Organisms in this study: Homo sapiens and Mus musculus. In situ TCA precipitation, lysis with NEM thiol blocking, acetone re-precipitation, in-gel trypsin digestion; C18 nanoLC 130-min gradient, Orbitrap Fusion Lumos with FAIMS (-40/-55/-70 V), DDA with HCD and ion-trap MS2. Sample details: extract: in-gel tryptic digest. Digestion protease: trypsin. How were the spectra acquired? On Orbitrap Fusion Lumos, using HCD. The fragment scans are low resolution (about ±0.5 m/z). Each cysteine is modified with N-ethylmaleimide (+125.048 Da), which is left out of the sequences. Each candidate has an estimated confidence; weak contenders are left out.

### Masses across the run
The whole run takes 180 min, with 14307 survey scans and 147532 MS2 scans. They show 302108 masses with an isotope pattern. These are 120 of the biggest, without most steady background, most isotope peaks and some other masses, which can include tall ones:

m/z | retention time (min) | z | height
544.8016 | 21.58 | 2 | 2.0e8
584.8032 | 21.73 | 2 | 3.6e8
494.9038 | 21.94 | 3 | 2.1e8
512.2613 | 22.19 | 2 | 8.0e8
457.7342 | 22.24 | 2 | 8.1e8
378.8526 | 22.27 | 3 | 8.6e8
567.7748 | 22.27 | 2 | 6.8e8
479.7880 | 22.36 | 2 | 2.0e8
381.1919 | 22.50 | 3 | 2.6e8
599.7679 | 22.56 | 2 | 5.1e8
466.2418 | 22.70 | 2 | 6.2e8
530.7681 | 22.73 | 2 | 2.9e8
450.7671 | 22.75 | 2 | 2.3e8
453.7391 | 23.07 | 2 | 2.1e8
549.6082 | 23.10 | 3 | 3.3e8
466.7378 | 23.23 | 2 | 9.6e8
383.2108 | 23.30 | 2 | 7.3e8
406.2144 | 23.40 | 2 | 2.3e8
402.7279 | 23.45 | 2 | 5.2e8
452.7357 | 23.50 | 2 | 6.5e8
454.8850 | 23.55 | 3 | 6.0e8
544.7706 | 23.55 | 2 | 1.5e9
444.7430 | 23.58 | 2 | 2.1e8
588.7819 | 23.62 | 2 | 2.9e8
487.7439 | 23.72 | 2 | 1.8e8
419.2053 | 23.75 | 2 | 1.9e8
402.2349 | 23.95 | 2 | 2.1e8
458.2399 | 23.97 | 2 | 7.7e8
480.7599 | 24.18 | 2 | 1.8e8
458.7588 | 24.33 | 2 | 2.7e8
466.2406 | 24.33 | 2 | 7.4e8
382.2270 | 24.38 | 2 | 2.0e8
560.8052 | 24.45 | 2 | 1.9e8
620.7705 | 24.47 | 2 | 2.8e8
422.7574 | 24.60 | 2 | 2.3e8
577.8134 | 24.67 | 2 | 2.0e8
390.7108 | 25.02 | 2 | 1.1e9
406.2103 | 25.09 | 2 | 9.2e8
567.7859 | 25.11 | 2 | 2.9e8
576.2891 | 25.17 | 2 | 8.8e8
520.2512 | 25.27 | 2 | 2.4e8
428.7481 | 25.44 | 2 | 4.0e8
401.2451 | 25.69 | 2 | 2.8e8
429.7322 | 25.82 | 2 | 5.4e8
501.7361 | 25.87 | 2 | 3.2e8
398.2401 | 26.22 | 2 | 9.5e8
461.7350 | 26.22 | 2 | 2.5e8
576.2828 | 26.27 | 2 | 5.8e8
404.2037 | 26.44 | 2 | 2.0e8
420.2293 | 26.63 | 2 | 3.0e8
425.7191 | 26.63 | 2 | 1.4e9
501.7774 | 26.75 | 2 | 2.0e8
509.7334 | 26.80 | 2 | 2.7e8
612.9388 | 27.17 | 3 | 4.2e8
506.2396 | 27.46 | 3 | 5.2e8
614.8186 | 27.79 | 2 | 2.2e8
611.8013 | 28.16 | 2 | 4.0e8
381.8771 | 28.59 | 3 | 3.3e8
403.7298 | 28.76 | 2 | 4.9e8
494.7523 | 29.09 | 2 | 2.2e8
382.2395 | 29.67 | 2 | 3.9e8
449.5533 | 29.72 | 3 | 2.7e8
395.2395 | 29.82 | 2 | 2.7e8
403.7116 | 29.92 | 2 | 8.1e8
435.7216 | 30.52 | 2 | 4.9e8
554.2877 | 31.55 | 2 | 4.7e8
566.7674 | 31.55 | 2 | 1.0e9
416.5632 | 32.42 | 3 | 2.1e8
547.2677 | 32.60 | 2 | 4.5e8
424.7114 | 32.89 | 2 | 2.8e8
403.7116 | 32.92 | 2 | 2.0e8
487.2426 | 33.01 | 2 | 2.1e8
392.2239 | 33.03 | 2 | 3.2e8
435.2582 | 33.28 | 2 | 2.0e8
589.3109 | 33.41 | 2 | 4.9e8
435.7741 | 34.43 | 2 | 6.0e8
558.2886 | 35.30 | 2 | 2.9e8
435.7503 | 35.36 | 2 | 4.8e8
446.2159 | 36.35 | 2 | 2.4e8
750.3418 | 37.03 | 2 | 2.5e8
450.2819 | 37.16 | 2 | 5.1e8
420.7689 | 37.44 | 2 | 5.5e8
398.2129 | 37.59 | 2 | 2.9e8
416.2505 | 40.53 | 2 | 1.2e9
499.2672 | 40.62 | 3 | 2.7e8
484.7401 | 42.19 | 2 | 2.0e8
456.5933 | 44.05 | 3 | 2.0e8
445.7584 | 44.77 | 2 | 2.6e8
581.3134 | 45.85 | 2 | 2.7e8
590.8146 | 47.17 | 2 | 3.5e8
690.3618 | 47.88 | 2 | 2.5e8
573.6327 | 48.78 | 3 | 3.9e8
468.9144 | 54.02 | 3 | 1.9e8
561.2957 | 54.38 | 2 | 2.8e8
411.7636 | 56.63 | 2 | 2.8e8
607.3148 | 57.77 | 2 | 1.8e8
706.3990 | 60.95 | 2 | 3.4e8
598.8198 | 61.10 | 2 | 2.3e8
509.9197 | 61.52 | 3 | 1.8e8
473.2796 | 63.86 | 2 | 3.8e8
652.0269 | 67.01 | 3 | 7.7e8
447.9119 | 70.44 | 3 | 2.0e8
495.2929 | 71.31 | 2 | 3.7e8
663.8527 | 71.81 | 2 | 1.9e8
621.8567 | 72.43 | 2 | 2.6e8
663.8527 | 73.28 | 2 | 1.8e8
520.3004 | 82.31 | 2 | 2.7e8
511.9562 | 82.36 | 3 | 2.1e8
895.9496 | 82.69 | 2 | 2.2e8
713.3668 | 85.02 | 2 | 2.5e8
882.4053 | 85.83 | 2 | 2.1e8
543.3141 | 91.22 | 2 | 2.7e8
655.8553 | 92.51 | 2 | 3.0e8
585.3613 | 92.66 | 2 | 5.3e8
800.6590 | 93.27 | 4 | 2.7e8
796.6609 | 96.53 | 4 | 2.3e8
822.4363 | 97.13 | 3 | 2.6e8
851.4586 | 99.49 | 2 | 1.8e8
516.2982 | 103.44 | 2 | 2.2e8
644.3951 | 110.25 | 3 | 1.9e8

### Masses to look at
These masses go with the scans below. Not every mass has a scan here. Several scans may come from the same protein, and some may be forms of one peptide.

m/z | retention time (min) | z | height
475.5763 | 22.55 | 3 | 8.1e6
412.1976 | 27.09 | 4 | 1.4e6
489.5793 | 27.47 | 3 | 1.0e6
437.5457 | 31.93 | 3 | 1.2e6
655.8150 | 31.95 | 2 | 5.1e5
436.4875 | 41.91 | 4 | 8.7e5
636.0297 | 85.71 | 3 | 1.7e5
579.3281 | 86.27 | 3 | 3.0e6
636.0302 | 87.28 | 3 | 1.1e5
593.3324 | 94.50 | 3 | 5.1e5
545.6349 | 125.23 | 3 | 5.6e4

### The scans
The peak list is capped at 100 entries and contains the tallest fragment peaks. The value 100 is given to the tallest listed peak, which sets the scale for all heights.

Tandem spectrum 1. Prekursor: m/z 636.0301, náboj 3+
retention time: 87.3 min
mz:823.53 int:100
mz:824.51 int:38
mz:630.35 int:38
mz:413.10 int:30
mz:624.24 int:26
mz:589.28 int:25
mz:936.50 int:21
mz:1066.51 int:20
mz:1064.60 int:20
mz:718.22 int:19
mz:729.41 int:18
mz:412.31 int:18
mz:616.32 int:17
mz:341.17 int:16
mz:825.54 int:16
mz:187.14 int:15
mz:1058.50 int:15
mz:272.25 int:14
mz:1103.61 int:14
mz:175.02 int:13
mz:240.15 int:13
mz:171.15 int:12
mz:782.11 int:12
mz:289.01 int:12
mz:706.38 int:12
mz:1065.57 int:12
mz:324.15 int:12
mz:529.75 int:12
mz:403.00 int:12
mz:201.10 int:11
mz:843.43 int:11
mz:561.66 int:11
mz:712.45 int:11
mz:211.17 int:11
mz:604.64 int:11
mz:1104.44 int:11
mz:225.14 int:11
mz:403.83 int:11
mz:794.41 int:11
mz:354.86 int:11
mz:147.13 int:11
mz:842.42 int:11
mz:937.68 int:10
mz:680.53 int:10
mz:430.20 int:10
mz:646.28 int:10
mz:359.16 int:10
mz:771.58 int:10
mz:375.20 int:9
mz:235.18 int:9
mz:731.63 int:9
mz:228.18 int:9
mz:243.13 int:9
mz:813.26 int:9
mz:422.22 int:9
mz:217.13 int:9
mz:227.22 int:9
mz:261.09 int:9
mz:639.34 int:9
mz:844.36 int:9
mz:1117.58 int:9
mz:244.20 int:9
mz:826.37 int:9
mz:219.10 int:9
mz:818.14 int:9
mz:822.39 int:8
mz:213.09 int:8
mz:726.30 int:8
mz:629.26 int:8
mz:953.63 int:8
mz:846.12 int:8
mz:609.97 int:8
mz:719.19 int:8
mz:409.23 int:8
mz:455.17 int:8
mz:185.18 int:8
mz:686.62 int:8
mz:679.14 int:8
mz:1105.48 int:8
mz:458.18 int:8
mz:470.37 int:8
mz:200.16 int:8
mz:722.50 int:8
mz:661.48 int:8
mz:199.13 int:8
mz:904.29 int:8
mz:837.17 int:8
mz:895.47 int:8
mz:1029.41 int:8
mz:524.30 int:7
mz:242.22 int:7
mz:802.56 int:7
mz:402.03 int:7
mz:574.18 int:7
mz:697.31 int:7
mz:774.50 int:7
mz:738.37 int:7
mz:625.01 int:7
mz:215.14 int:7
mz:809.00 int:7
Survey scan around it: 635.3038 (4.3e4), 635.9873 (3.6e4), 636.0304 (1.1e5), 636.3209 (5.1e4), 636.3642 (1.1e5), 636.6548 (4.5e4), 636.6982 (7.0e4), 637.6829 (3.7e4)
Explained peaks: 175.02 is y1 +R | 375.20 is y3 +LS | 726.30 is y6 +HTL | 823.53 is y7 +P | 936.50 is y8 +L | 1064.60 is y9 +Q | 646.28 is y11++ +NI | 818.14 is y14++ +TIE | 171.15 is b1 +[Acetyl]-K | 272.25 is b2 +T | 187.14 is b3++ +T | 729.41 is b6 +IEN | 842.42 is b7 +I | 470.37 is y4-H2O | 809.00 is y14-H2O++ | 589.28 is y5 or y10++ | 630.35 is parent-H2O+++ | 824.51 is y7 isotope | 937.68 is y8 isotope | 1065.57 is y9 isotope
Proposed peptides:
1) [Acetyl]-KTTIENIQLPHTLLSR | 0.85
From: DNA replication licensing factor MCM4 (MCM4, P33991, Homo sapiens)

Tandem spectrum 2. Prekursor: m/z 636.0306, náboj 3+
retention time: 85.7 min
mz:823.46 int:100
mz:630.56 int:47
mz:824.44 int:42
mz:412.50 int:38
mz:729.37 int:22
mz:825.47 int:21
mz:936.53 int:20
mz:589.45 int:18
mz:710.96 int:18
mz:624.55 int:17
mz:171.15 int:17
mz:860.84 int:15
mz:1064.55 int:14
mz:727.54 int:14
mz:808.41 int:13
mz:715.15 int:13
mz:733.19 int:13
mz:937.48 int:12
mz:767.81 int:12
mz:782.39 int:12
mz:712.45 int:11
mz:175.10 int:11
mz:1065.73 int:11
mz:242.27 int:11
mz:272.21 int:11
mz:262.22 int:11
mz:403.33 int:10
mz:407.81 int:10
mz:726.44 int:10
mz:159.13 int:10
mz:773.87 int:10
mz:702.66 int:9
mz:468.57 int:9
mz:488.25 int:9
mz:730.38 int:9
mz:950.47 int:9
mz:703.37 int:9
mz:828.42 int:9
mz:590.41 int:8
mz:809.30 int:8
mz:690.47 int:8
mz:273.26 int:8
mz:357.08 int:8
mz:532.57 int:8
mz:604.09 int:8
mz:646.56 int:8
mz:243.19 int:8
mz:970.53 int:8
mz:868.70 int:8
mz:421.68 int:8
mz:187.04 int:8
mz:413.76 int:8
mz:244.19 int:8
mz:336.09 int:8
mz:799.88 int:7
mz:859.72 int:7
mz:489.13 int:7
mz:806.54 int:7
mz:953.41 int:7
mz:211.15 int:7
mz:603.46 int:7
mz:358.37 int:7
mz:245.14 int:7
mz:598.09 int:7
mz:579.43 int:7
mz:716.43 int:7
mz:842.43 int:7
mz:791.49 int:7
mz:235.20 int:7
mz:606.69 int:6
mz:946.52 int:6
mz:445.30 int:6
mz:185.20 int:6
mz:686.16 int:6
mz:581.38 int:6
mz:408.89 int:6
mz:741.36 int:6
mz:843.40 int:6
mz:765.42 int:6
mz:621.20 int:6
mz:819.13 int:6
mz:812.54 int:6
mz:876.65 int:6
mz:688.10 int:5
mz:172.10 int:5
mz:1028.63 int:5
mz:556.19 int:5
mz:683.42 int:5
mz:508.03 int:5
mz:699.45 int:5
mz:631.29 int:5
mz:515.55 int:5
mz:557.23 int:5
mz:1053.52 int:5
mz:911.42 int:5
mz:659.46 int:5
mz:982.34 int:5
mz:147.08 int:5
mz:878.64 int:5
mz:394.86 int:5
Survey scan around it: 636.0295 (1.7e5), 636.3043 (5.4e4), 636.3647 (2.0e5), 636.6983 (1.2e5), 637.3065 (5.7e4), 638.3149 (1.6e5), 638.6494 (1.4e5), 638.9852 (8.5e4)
Same precursor as scan 1, but 2 min earlier. The peaks in common include that scan's b6, b7, y1, y6, y7, y8, y9 and y11++.
Explained peaks: 175.10 is y1 +R | 262.22 is y2 +S | 488.25 is y4 +LL | 726.44 is y6 +HT | 823.46 is y7 +P | 412.50 is y7++ | 936.53 is y8 +L | 1064.55 is y9 +Q | 646.56 is y11++ +NI | 710.96 is y12++ +E | 171.15 is b1 +[Acetyl]-K | 272.21 is b2 +T | 729.37 is b6 | 842.43 is b7 +I | 970.53 is b8 +Q | 659.46 is b11++ +LPH | 589.45 is y5 or y10++ | 730.38 is b6 isotope | 824.44 is y7 isotope | 937.48 is y8 isotope | 1065.73 is y9 isotope
Proposed peptides:
1) [Acetyl]-KTTIENIQLPHTLLSR | 0.90
From: DNA replication licensing factor MCM4 (MCM4, P33991, Homo sapiens)

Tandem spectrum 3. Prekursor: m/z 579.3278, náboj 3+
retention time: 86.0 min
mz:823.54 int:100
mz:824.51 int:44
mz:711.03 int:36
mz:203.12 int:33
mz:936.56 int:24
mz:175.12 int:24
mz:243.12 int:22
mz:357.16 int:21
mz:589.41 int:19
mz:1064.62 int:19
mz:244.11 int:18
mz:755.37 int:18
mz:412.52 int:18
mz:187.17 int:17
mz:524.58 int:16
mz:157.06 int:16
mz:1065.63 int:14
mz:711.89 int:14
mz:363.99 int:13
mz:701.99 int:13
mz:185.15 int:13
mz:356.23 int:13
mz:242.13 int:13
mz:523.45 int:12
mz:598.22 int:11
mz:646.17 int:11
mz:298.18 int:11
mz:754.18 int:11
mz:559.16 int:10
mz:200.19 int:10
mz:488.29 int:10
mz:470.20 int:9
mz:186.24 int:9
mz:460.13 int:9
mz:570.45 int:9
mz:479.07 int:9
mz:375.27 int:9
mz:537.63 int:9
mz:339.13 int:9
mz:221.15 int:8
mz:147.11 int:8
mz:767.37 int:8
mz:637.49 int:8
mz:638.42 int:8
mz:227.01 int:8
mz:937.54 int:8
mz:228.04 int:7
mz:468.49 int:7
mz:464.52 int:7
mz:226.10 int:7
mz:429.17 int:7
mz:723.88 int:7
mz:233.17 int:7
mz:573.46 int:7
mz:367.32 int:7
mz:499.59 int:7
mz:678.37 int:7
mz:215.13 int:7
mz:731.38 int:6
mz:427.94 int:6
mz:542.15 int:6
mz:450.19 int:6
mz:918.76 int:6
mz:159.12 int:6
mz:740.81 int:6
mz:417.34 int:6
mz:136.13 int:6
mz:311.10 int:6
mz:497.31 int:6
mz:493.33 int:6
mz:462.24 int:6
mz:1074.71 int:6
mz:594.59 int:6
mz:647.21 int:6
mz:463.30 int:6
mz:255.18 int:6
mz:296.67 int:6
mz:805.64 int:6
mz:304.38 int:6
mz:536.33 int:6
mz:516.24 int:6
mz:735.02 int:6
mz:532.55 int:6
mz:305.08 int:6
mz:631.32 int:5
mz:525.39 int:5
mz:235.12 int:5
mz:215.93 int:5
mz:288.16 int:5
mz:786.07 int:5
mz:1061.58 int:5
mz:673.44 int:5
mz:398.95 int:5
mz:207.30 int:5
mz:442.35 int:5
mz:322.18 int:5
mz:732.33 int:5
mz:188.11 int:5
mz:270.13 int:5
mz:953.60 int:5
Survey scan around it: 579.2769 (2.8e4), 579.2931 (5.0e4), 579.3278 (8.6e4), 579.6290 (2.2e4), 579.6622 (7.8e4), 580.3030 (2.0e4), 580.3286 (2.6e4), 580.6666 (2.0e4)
Against scan 1, this peptide measures about 170.11 Da lighter. Recurring here: scan 1's y1, y3, y7, y8 and y9. Moved by the same mass: scan 1's b6 to 559.16 (b5 here).
Explained peaks: 175.12 is y1 +R | 375.27 is y3 +LS | 488.29 is y4 +L | 589.41 is y5 +T | 363.99 is y6++ +H | 823.54 is y7 +P | 412.52 is y7++ | 936.56 is y8 +L | 1064.62 is y9 +Q | 711.03 is y12++ +ENI | 767.37 is y13++ +I | 203.12 is b2 +TT | 559.16 is b5 +IEN | 157.06 is y1-H2O | 701.99 is y12-H2O++ | 185.15 is b2-H2O | 298.18 is b3-H2O | 288.16 is a3 | 824.51 is y7 isotope | 937.54 is y8 isotope | 1065.63 is y9 isotope
Proposed peptides:
1) TTIENIQLPHTLLSR | 0.99
From: DNA replication licensing factor MCM4 (MCM4, P33991, Homo sapiens)

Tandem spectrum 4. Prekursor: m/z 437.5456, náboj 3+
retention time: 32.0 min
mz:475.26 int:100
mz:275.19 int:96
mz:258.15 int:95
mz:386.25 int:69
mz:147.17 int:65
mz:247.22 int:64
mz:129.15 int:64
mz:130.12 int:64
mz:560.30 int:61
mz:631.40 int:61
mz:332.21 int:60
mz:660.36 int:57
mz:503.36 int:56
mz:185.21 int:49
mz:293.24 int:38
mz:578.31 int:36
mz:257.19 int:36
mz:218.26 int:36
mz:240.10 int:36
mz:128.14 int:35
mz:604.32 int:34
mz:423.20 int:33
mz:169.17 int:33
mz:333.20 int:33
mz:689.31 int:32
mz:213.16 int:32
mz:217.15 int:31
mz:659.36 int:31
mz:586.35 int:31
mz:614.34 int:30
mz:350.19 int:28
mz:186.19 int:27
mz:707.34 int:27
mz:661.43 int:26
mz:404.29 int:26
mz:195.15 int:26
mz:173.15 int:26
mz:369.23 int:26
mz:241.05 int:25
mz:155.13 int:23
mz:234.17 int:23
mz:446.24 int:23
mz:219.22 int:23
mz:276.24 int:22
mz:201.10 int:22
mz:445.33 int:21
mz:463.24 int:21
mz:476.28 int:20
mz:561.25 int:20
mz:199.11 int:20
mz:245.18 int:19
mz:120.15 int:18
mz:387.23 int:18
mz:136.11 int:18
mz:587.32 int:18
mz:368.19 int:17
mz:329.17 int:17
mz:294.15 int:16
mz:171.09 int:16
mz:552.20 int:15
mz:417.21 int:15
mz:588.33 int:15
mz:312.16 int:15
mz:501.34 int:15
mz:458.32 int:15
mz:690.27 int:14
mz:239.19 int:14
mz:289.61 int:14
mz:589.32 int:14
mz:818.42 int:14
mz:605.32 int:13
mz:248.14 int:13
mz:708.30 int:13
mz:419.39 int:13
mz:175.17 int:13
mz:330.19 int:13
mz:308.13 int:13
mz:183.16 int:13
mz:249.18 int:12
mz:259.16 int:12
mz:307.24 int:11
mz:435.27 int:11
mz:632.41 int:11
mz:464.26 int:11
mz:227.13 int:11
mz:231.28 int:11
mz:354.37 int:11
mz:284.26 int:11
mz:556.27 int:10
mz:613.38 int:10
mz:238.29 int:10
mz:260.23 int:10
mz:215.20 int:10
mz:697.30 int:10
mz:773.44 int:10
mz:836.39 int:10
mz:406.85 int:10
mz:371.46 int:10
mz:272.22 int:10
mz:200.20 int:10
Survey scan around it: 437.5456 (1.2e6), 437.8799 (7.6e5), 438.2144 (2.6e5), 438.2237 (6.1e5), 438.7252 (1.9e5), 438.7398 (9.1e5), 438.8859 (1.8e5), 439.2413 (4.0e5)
Explained peaks: 147.17 is y1 +K | 275.19 is y2 +Q | 404.29 is y3 +E | 475.26 is y4 +A | 604.32 is y5 +E | 293.24 is b2 +[Acetyl]-LH | 350.19 is b3 +G | 463.24 is b4 +L | 707.34 is b6 +DE | 354.37 is b6++ | 836.39 is b7 +E | 129.15 is y1-H2O | 257.19 is y2-H2O | 332.21 is b3-H2O | 128.14 is a1 | 578.31 is b5 or y10++ | 476.28 is y4 isotope | 605.32 is y5 isotope | 708.30 is b6 isotope
Proposed peptides:
1) [Acetyl]-LHGLDEEAEQK | 0.85
From: DNA replication licensing factor MCM4 (MCM4, P33991, Homo sapiens)

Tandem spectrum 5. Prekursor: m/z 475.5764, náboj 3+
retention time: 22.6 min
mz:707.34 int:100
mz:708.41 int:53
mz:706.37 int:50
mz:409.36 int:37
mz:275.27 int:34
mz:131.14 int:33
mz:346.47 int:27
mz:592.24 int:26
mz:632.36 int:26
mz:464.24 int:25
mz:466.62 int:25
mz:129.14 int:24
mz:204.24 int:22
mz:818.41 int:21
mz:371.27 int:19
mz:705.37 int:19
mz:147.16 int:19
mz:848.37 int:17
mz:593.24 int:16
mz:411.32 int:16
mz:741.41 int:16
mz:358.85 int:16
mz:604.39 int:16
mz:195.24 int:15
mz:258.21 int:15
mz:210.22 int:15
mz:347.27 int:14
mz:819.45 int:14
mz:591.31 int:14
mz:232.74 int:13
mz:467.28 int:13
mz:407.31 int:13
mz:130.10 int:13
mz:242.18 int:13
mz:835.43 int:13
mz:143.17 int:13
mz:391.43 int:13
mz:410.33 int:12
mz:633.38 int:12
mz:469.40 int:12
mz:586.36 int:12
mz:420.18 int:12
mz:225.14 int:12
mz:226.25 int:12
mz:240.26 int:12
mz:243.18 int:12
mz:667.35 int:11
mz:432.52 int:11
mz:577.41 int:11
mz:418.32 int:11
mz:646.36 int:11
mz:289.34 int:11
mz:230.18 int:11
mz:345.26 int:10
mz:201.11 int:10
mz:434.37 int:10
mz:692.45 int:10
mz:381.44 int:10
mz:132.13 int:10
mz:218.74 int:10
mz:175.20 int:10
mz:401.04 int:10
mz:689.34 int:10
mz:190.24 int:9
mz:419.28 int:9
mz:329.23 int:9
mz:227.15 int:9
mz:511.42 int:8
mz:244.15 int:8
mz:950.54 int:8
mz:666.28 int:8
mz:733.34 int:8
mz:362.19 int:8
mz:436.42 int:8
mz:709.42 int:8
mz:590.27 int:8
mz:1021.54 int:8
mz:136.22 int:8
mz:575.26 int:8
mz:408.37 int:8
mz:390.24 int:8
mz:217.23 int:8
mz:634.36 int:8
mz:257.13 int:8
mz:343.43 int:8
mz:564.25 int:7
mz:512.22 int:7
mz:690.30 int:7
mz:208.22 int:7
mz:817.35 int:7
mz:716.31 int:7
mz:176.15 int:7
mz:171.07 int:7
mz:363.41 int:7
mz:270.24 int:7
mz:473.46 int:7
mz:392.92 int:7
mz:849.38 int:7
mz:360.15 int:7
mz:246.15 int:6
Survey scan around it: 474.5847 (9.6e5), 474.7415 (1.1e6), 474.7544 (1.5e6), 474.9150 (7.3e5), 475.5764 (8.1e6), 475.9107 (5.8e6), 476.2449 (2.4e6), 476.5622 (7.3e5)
Compared with scan 4, this peptide measures about 114.09 Da heavier. The peaks in common include scan 4's y1, y2 and y5. Moved by the same mass, divided by the ion's charge: scan 4's b2 to 407.31 (b3 here), b3 to 464.24 (b4 here), b4 to 577.41 (b5 here), b6++ to 411.32 (b7++ here), b7 to 950.54 (b8 here).
Explained peaks: 147.16 is y1 +K | 275.27 is y2 +Q | 604.39 is y5 +EAE | 733.34 is y6 +E | 848.37 is y7 +D | 270.24 is b2 +RL | 407.31 is b3 +H | 204.24 is b3++ | 464.24 is b4 +G | 232.74 is b4++ | 577.41 is b5 +L | 289.34 is b5++ | 692.45 is b6 +D | 411.32 is b7++ +E | 950.54 is b8 +E | 1021.54 is b9 +A | 511.42 is b9++ | 257.13 is y2-H2O | 258.21 is y2-NH3 | 586.36 is y5-H2O | 716.31 is y6-NH3 | 390.24 is b3-NH3 | 242.18 is a2 | 129.14 is a1 or y1-H2O | 849.38 is y7 isotope
Proposed peptides:
1) RLHGLDEEAEQK | 0.99
From: DNA replication licensing factor MCM4 (MCM4, P33991, Homo sapiens)

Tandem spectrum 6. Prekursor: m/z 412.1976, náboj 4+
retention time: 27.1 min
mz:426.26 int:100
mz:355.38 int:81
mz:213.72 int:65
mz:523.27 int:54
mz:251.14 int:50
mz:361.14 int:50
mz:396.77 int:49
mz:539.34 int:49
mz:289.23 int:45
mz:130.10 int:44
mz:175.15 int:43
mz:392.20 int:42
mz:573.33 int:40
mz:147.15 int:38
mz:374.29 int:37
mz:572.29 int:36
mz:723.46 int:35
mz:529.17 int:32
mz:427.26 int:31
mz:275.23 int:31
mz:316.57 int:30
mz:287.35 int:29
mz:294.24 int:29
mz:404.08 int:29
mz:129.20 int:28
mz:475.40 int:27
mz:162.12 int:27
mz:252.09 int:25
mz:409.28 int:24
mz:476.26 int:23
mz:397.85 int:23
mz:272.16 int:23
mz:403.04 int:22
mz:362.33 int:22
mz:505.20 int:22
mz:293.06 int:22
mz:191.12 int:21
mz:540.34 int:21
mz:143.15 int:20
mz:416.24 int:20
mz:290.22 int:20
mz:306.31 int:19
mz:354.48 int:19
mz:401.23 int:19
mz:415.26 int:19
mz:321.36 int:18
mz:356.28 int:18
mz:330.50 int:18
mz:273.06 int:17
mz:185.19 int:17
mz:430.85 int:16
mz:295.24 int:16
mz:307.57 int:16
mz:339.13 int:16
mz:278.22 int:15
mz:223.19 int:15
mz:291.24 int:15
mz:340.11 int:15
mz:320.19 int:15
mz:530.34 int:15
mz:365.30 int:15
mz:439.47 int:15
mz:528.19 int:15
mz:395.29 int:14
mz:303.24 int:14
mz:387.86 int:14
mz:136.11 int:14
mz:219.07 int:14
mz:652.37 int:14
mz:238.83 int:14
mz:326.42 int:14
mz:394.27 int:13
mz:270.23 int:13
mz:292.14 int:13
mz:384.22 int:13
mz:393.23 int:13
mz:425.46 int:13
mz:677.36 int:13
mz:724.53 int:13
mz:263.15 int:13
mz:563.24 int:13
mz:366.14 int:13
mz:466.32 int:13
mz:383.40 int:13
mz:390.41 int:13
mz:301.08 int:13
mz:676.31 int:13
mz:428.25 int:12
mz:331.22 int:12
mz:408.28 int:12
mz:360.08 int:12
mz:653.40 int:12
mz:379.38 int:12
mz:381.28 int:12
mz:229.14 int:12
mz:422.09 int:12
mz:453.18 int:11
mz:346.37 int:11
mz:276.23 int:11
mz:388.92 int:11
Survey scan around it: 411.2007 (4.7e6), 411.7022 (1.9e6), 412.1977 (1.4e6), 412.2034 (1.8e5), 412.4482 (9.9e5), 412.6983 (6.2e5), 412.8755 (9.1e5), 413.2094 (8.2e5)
Explained peaks: 175.15 is y1 +R | 289.23 is y2 +N | 426.26 is y3 +H | 213.72 is y3++ | 539.34 is y4 +I | 652.37 is y5 +L | 723.46 is y6 +A | 396.77 is b6++ | 272.16 is y2-NH3 | 427.26 is y3 isotope | 540.34 is y4 isotope | 724.53 is y6 isotope
Proposed peptides:
1) CHTTHSMALIHNR | 0.99
From: DNA replication licensing factor MCM4 (MCM4, P33991, Homo sapiens)

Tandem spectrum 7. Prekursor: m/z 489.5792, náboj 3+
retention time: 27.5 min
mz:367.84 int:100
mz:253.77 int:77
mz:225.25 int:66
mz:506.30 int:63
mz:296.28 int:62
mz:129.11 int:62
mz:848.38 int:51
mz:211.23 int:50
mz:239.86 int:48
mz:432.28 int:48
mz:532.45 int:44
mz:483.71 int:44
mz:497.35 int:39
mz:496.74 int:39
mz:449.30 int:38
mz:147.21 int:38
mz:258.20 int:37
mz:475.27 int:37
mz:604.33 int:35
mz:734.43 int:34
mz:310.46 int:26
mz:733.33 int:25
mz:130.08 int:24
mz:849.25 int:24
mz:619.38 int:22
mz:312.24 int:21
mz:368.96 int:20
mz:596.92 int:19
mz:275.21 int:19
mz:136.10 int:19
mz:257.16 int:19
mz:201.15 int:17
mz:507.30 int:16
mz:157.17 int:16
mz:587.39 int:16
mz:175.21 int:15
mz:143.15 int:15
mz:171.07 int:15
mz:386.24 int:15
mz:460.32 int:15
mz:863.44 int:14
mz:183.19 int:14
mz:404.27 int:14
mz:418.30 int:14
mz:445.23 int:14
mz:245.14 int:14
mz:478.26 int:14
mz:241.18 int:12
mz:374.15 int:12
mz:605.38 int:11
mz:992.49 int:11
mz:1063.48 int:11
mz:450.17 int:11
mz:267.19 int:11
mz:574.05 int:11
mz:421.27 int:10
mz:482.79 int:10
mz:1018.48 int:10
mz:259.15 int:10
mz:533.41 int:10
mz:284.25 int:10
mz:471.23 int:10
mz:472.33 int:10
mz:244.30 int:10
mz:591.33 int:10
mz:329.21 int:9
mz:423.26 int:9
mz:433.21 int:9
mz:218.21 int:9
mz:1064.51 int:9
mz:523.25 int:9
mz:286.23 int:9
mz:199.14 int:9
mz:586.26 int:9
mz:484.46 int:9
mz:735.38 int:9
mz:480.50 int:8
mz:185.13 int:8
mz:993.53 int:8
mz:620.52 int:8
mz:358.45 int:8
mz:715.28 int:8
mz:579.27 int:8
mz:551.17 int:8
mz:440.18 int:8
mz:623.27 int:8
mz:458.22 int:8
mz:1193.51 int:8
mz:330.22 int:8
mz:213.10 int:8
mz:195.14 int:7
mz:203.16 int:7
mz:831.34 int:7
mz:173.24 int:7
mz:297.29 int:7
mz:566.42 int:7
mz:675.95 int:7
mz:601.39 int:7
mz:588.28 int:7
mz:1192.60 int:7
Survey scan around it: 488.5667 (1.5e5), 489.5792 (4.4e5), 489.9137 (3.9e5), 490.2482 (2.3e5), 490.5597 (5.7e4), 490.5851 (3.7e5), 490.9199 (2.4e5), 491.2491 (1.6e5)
Against scan 5, the neutral mass is about 42.01 Da heavier. The peaks in common include scan 5's y1, y2, y5, y6 and y7. Moved by the same mass, divided by the ion's charge: that scan's b2 to 312.24, b3 to 449.30, b3++ to 225.25, b4 to 506.30, b4++ to 253.77.
Explained peaks: 147.21 is y1 +K | 275.21 is y2 +Q | 404.27 is y3 +E | 475.27 is y4 +A | 604.33 is y5 +E | 733.33 is y6 +E | 848.38 is y7 +D | 1018.48 is y9 +GL | 199.14 is b1 +[Acetyl]-R | 312.24 is b2 +L | 449.30 is b3 +H | 225.25 is b3++ | 506.30 is b4 +G | 253.77 is b4++ | 619.38 is b5 +L | 310.46 is b5++ | 734.43 is b6 +D | 367.84 is b6++ | 863.44 is b7 +E | 432.28 is b7++ | 992.49 is b8 +E | 496.74 is b8++ | 1063.48 is b9 +A | 532.45 is b9++ | 1192.60 is b10 +E | 596.92 is b10++ | 129.11 is y1-H2O | 257.16 is y2-H2O | 258.20 is y2-NH3 | 458.22 is y4-NH3 | 586.26 is y5-H2O | 715.28 is y6-H2O | 831.34 is y7-NH3 | 601.39 is b5-H2O | 523.25 is b9-H2O++ | 171.07 is a1 | 284.25 is a2 | 421.27 is a3 | 478.26 is a4 | 386.24 is y3-H2O or y10+++ | 483.71 is parent-H2O+++ | 450.17 is b3 isotope | 507.30 is b4 isotope | 605.38 is y5 isotope | 620.52 is b5 isotope | 735.38 is b6 isotope | 849.25 is y7 isotope | 993.53 is b8 isotope | 1064.51 is b9 isotope
Proposed peptides:
1) [Acetyl]-RLHGLDEEAEQK | 0.85
From: DNA replication licensing factor MCM4 (MCM4, P33991, Homo sapiens)

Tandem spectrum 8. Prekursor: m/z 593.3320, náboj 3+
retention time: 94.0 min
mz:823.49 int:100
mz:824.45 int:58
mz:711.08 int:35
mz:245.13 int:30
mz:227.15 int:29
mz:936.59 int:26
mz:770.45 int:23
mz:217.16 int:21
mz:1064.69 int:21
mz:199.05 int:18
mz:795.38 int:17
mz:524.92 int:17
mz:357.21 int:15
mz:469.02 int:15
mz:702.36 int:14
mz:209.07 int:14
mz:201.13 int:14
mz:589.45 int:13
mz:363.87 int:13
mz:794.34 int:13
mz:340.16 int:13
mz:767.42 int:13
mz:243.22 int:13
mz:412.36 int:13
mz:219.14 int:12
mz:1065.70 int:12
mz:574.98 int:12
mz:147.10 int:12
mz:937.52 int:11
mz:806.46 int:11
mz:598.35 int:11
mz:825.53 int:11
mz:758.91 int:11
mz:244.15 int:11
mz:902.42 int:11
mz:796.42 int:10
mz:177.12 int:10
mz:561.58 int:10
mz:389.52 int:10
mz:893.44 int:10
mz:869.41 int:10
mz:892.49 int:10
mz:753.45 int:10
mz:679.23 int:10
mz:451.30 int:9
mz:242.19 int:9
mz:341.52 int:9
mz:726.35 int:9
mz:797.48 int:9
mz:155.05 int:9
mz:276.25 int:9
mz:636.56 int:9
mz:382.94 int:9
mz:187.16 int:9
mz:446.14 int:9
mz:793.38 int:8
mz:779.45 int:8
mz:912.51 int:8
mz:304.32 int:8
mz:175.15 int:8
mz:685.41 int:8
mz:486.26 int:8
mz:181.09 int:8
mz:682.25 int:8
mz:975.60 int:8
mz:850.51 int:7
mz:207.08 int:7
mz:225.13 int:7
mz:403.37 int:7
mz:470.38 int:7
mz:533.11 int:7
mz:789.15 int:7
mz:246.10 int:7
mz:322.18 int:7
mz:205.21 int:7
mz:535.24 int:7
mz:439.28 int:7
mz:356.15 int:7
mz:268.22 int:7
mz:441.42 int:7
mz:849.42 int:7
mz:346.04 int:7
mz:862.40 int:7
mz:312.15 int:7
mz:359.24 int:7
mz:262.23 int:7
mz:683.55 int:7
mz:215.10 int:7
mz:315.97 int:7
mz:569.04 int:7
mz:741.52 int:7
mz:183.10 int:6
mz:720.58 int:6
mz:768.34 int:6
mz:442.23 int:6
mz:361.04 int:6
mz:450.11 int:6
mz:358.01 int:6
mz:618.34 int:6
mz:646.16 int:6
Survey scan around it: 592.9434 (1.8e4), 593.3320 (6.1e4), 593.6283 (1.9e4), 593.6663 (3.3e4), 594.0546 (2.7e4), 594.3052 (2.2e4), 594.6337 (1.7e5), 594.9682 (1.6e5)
Relative to scan 3, the neutral mass is about 42.01 Da heavier. Shared peaks include that scan's y1, y6++, y7, y7++, y8, y9, y12++ and y13++. Moved by the same mass: scan 3's b2 to 245.13.
Explained peaks: 175.15 is y1 +R | 262.23 is y2 +S | 726.35 is y6 | 363.87 is y6++ | 823.49 is y7 +P | 412.36 is y7++ | 936.59 is y8 +L | 469.02 is y8++ | 1064.69 is y9 +Q | 711.08 is y12++ +ENI | 767.42 is y13++ +I | 245.13 is b2 +[Acetyl]-TT | 702.36 is b12++ | 357.21 is y3-H2O | 470.38 is y4-H2O | 227.15 is b2-H2O | 217.16 is a2 | 589.45 is y5 or y10++ | 824.45 is y7 isotope | 937.52 is y8 isotope | 1065.70 is y9 isotope
Proposed peptides:
1) [Acetyl]-TTIENIQLPHTLLSR | 0.80
From: DNA replication licensing factor MCM4 (MCM4, P33991, Homo sapiens), if the peptide is right

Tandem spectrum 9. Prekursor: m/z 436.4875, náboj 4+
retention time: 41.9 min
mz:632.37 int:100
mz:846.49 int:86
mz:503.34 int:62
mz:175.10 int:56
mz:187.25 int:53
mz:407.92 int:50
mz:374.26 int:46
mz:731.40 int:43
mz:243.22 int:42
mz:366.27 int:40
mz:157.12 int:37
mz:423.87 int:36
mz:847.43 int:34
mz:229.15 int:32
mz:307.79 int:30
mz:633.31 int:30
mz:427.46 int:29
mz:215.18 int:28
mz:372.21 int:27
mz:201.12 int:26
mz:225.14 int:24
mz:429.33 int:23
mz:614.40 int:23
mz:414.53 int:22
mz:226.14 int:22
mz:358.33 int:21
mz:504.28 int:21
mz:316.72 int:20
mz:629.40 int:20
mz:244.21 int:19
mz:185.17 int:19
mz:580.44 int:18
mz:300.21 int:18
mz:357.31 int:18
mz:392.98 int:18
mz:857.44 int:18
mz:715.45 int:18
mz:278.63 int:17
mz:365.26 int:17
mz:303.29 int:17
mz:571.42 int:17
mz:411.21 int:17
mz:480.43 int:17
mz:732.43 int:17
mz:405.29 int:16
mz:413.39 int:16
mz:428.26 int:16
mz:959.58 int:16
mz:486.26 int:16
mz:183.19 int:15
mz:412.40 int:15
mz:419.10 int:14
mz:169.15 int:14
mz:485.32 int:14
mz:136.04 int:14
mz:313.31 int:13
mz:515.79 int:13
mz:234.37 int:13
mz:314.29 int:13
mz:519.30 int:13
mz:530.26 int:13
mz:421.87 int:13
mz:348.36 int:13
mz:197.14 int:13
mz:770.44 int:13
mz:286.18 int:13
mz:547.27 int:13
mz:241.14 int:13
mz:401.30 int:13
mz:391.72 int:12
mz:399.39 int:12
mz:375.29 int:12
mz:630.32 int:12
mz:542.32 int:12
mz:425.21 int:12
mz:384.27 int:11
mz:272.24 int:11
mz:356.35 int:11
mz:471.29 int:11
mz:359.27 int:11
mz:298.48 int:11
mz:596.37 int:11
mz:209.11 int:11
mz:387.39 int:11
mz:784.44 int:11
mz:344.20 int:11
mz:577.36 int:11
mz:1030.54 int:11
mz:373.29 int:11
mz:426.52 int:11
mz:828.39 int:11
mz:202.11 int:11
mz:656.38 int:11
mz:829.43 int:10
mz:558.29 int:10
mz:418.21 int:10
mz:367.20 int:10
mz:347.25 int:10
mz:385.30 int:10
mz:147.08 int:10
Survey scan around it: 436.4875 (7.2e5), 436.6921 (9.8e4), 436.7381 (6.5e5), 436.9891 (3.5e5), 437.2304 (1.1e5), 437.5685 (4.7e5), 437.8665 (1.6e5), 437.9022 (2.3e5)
Explained peaks: 175.10 is y1 +R | 303.29 is y2 +K | 374.26 is y3 +A | 503.34 is y4 +E | 632.37 is y5 +E | 731.40 is y6 +V | 366.27 is y6++ | 846.49 is y7 +D | 423.87 is y7++ | 959.58 is y8 +I | 480.43 is y8++ | 1030.54 is y9 +A | 515.79 is y9++ | 580.44 is y10++ +E | 485.32 is b4 | 784.44 is b7 +VEA | 392.98 is b7++ | 157.12 is y1-H2O | 286.18 is y2-NH3 | 486.26 is y4-NH3 | 614.40 is y5-H2O | 225.14 is b2-H2O | 215.18 is a2 | 243.22 is b2 or b4++ | 375.29 is y3 isotope | 504.28 is y4 isotope | 633.31 is y5 isotope | 732.43 is y6 isotope | 847.43 is y7 isotope
Proposed peptides:
1) [Acetyl]-LSNKVEAIDVEEAKR | 0.85
From: DNA replication licensing factor MCM4 (MCM4, P33991, Homo sapiens)

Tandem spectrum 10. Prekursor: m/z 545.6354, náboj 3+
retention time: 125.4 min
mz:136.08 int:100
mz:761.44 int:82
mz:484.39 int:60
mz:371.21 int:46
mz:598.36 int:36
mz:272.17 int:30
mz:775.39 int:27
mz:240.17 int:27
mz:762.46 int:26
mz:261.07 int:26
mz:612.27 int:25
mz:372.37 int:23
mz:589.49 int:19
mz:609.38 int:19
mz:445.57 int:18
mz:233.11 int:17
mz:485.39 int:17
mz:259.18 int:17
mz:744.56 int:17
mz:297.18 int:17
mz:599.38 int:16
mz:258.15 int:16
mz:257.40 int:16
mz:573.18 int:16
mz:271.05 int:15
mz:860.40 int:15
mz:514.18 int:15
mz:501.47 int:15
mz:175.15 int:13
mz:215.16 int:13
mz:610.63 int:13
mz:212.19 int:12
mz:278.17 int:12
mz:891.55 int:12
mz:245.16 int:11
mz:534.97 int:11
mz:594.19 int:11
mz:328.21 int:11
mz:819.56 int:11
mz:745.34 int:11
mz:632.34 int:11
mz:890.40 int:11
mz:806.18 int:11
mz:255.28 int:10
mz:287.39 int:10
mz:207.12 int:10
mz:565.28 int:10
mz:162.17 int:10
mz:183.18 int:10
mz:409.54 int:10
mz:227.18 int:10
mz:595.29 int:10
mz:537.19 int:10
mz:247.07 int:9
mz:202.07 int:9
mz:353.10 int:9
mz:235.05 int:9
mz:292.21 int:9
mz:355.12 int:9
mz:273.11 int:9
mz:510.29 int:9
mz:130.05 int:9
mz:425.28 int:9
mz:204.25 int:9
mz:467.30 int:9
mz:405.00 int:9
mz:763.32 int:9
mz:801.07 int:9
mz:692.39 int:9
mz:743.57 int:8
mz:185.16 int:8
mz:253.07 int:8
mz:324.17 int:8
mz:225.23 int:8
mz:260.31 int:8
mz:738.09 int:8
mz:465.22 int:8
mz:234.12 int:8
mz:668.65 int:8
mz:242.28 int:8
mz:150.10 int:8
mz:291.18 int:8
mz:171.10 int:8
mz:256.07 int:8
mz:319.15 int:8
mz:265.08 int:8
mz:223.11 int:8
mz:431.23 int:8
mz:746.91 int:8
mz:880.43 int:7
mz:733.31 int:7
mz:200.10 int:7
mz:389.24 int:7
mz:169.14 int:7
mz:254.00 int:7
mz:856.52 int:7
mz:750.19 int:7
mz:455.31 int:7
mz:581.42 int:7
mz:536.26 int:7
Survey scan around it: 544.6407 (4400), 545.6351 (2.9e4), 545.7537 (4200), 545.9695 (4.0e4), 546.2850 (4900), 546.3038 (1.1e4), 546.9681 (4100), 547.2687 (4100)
Explained peaks: 175.15 is y1 +R | 272.17 is y2 +P | 484.39 is y4 +LV | 598.36 is y5 +N | 761.44 is y6 +Y | 431.23 is y7++ +V | 130.05 is b1 +[Acetyl]-S | 258.15 is b2 +Q | 612.27 is b5 +LLQ | 775.39 is b6 +Y | 581.42 is y5-NH3 | 856.52 is b7-H2O | 371.21 is y3 or b3 | 467.30 is b4-NH3 or y4-NH3 | 136.08 is imm(Y) | 485.39 is y4 isotope | 599.38 is y5 isotope | 762.46 is y6 isotope
Proposed peptides:
1) [Acetyl]-SQLLQYVYNLVPR | 0.85
From: DNA replication licensing factor MCM4 (MCM4, P33991, Homo sapiens)

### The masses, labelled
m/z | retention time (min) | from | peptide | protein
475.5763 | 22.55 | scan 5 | RLHGLDEEAEQK | MCM4
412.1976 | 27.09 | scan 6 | CHTTHSMALIHNR | MCM4
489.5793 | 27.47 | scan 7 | [Acetyl]-RLHGLDEEAEQK | MCM4
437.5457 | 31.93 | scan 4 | [Acetyl]-LHGLDEEAEQK | MCM4
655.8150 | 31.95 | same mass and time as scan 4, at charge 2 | [Acetyl]-LHGLDEEAEQK | MCM4
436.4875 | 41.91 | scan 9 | [Acetyl]-LSNKVEAIDVEEAKR | MCM4
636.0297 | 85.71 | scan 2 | [Acetyl]-KTTIENIQLPHTLLSR | MCM4
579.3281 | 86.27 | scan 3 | TTIENIQLPHTLLSR | MCM4
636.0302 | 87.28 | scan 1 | [Acetyl]-KTTIENIQLPHTLLSR | MCM4
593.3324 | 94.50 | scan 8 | [Acetyl]-TTIENIQLPHTLLSR (uncertain) | MCM4, if the peptide is right
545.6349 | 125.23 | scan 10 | [Acetyl]-SQLLQYVYNLVPR | MCM4

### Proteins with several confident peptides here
- Scans 1, 2, 3, 4, 5, 6, 7, 9 and 10: 7 peptides of DNA replication licensing factor MCM4 (MCM4, P33991, Homo sapiens). These scans cover residues 331-343, 428-439, 517-529, 628-643 and 749-763 of its 863 residues. Scan 8 may belong here too.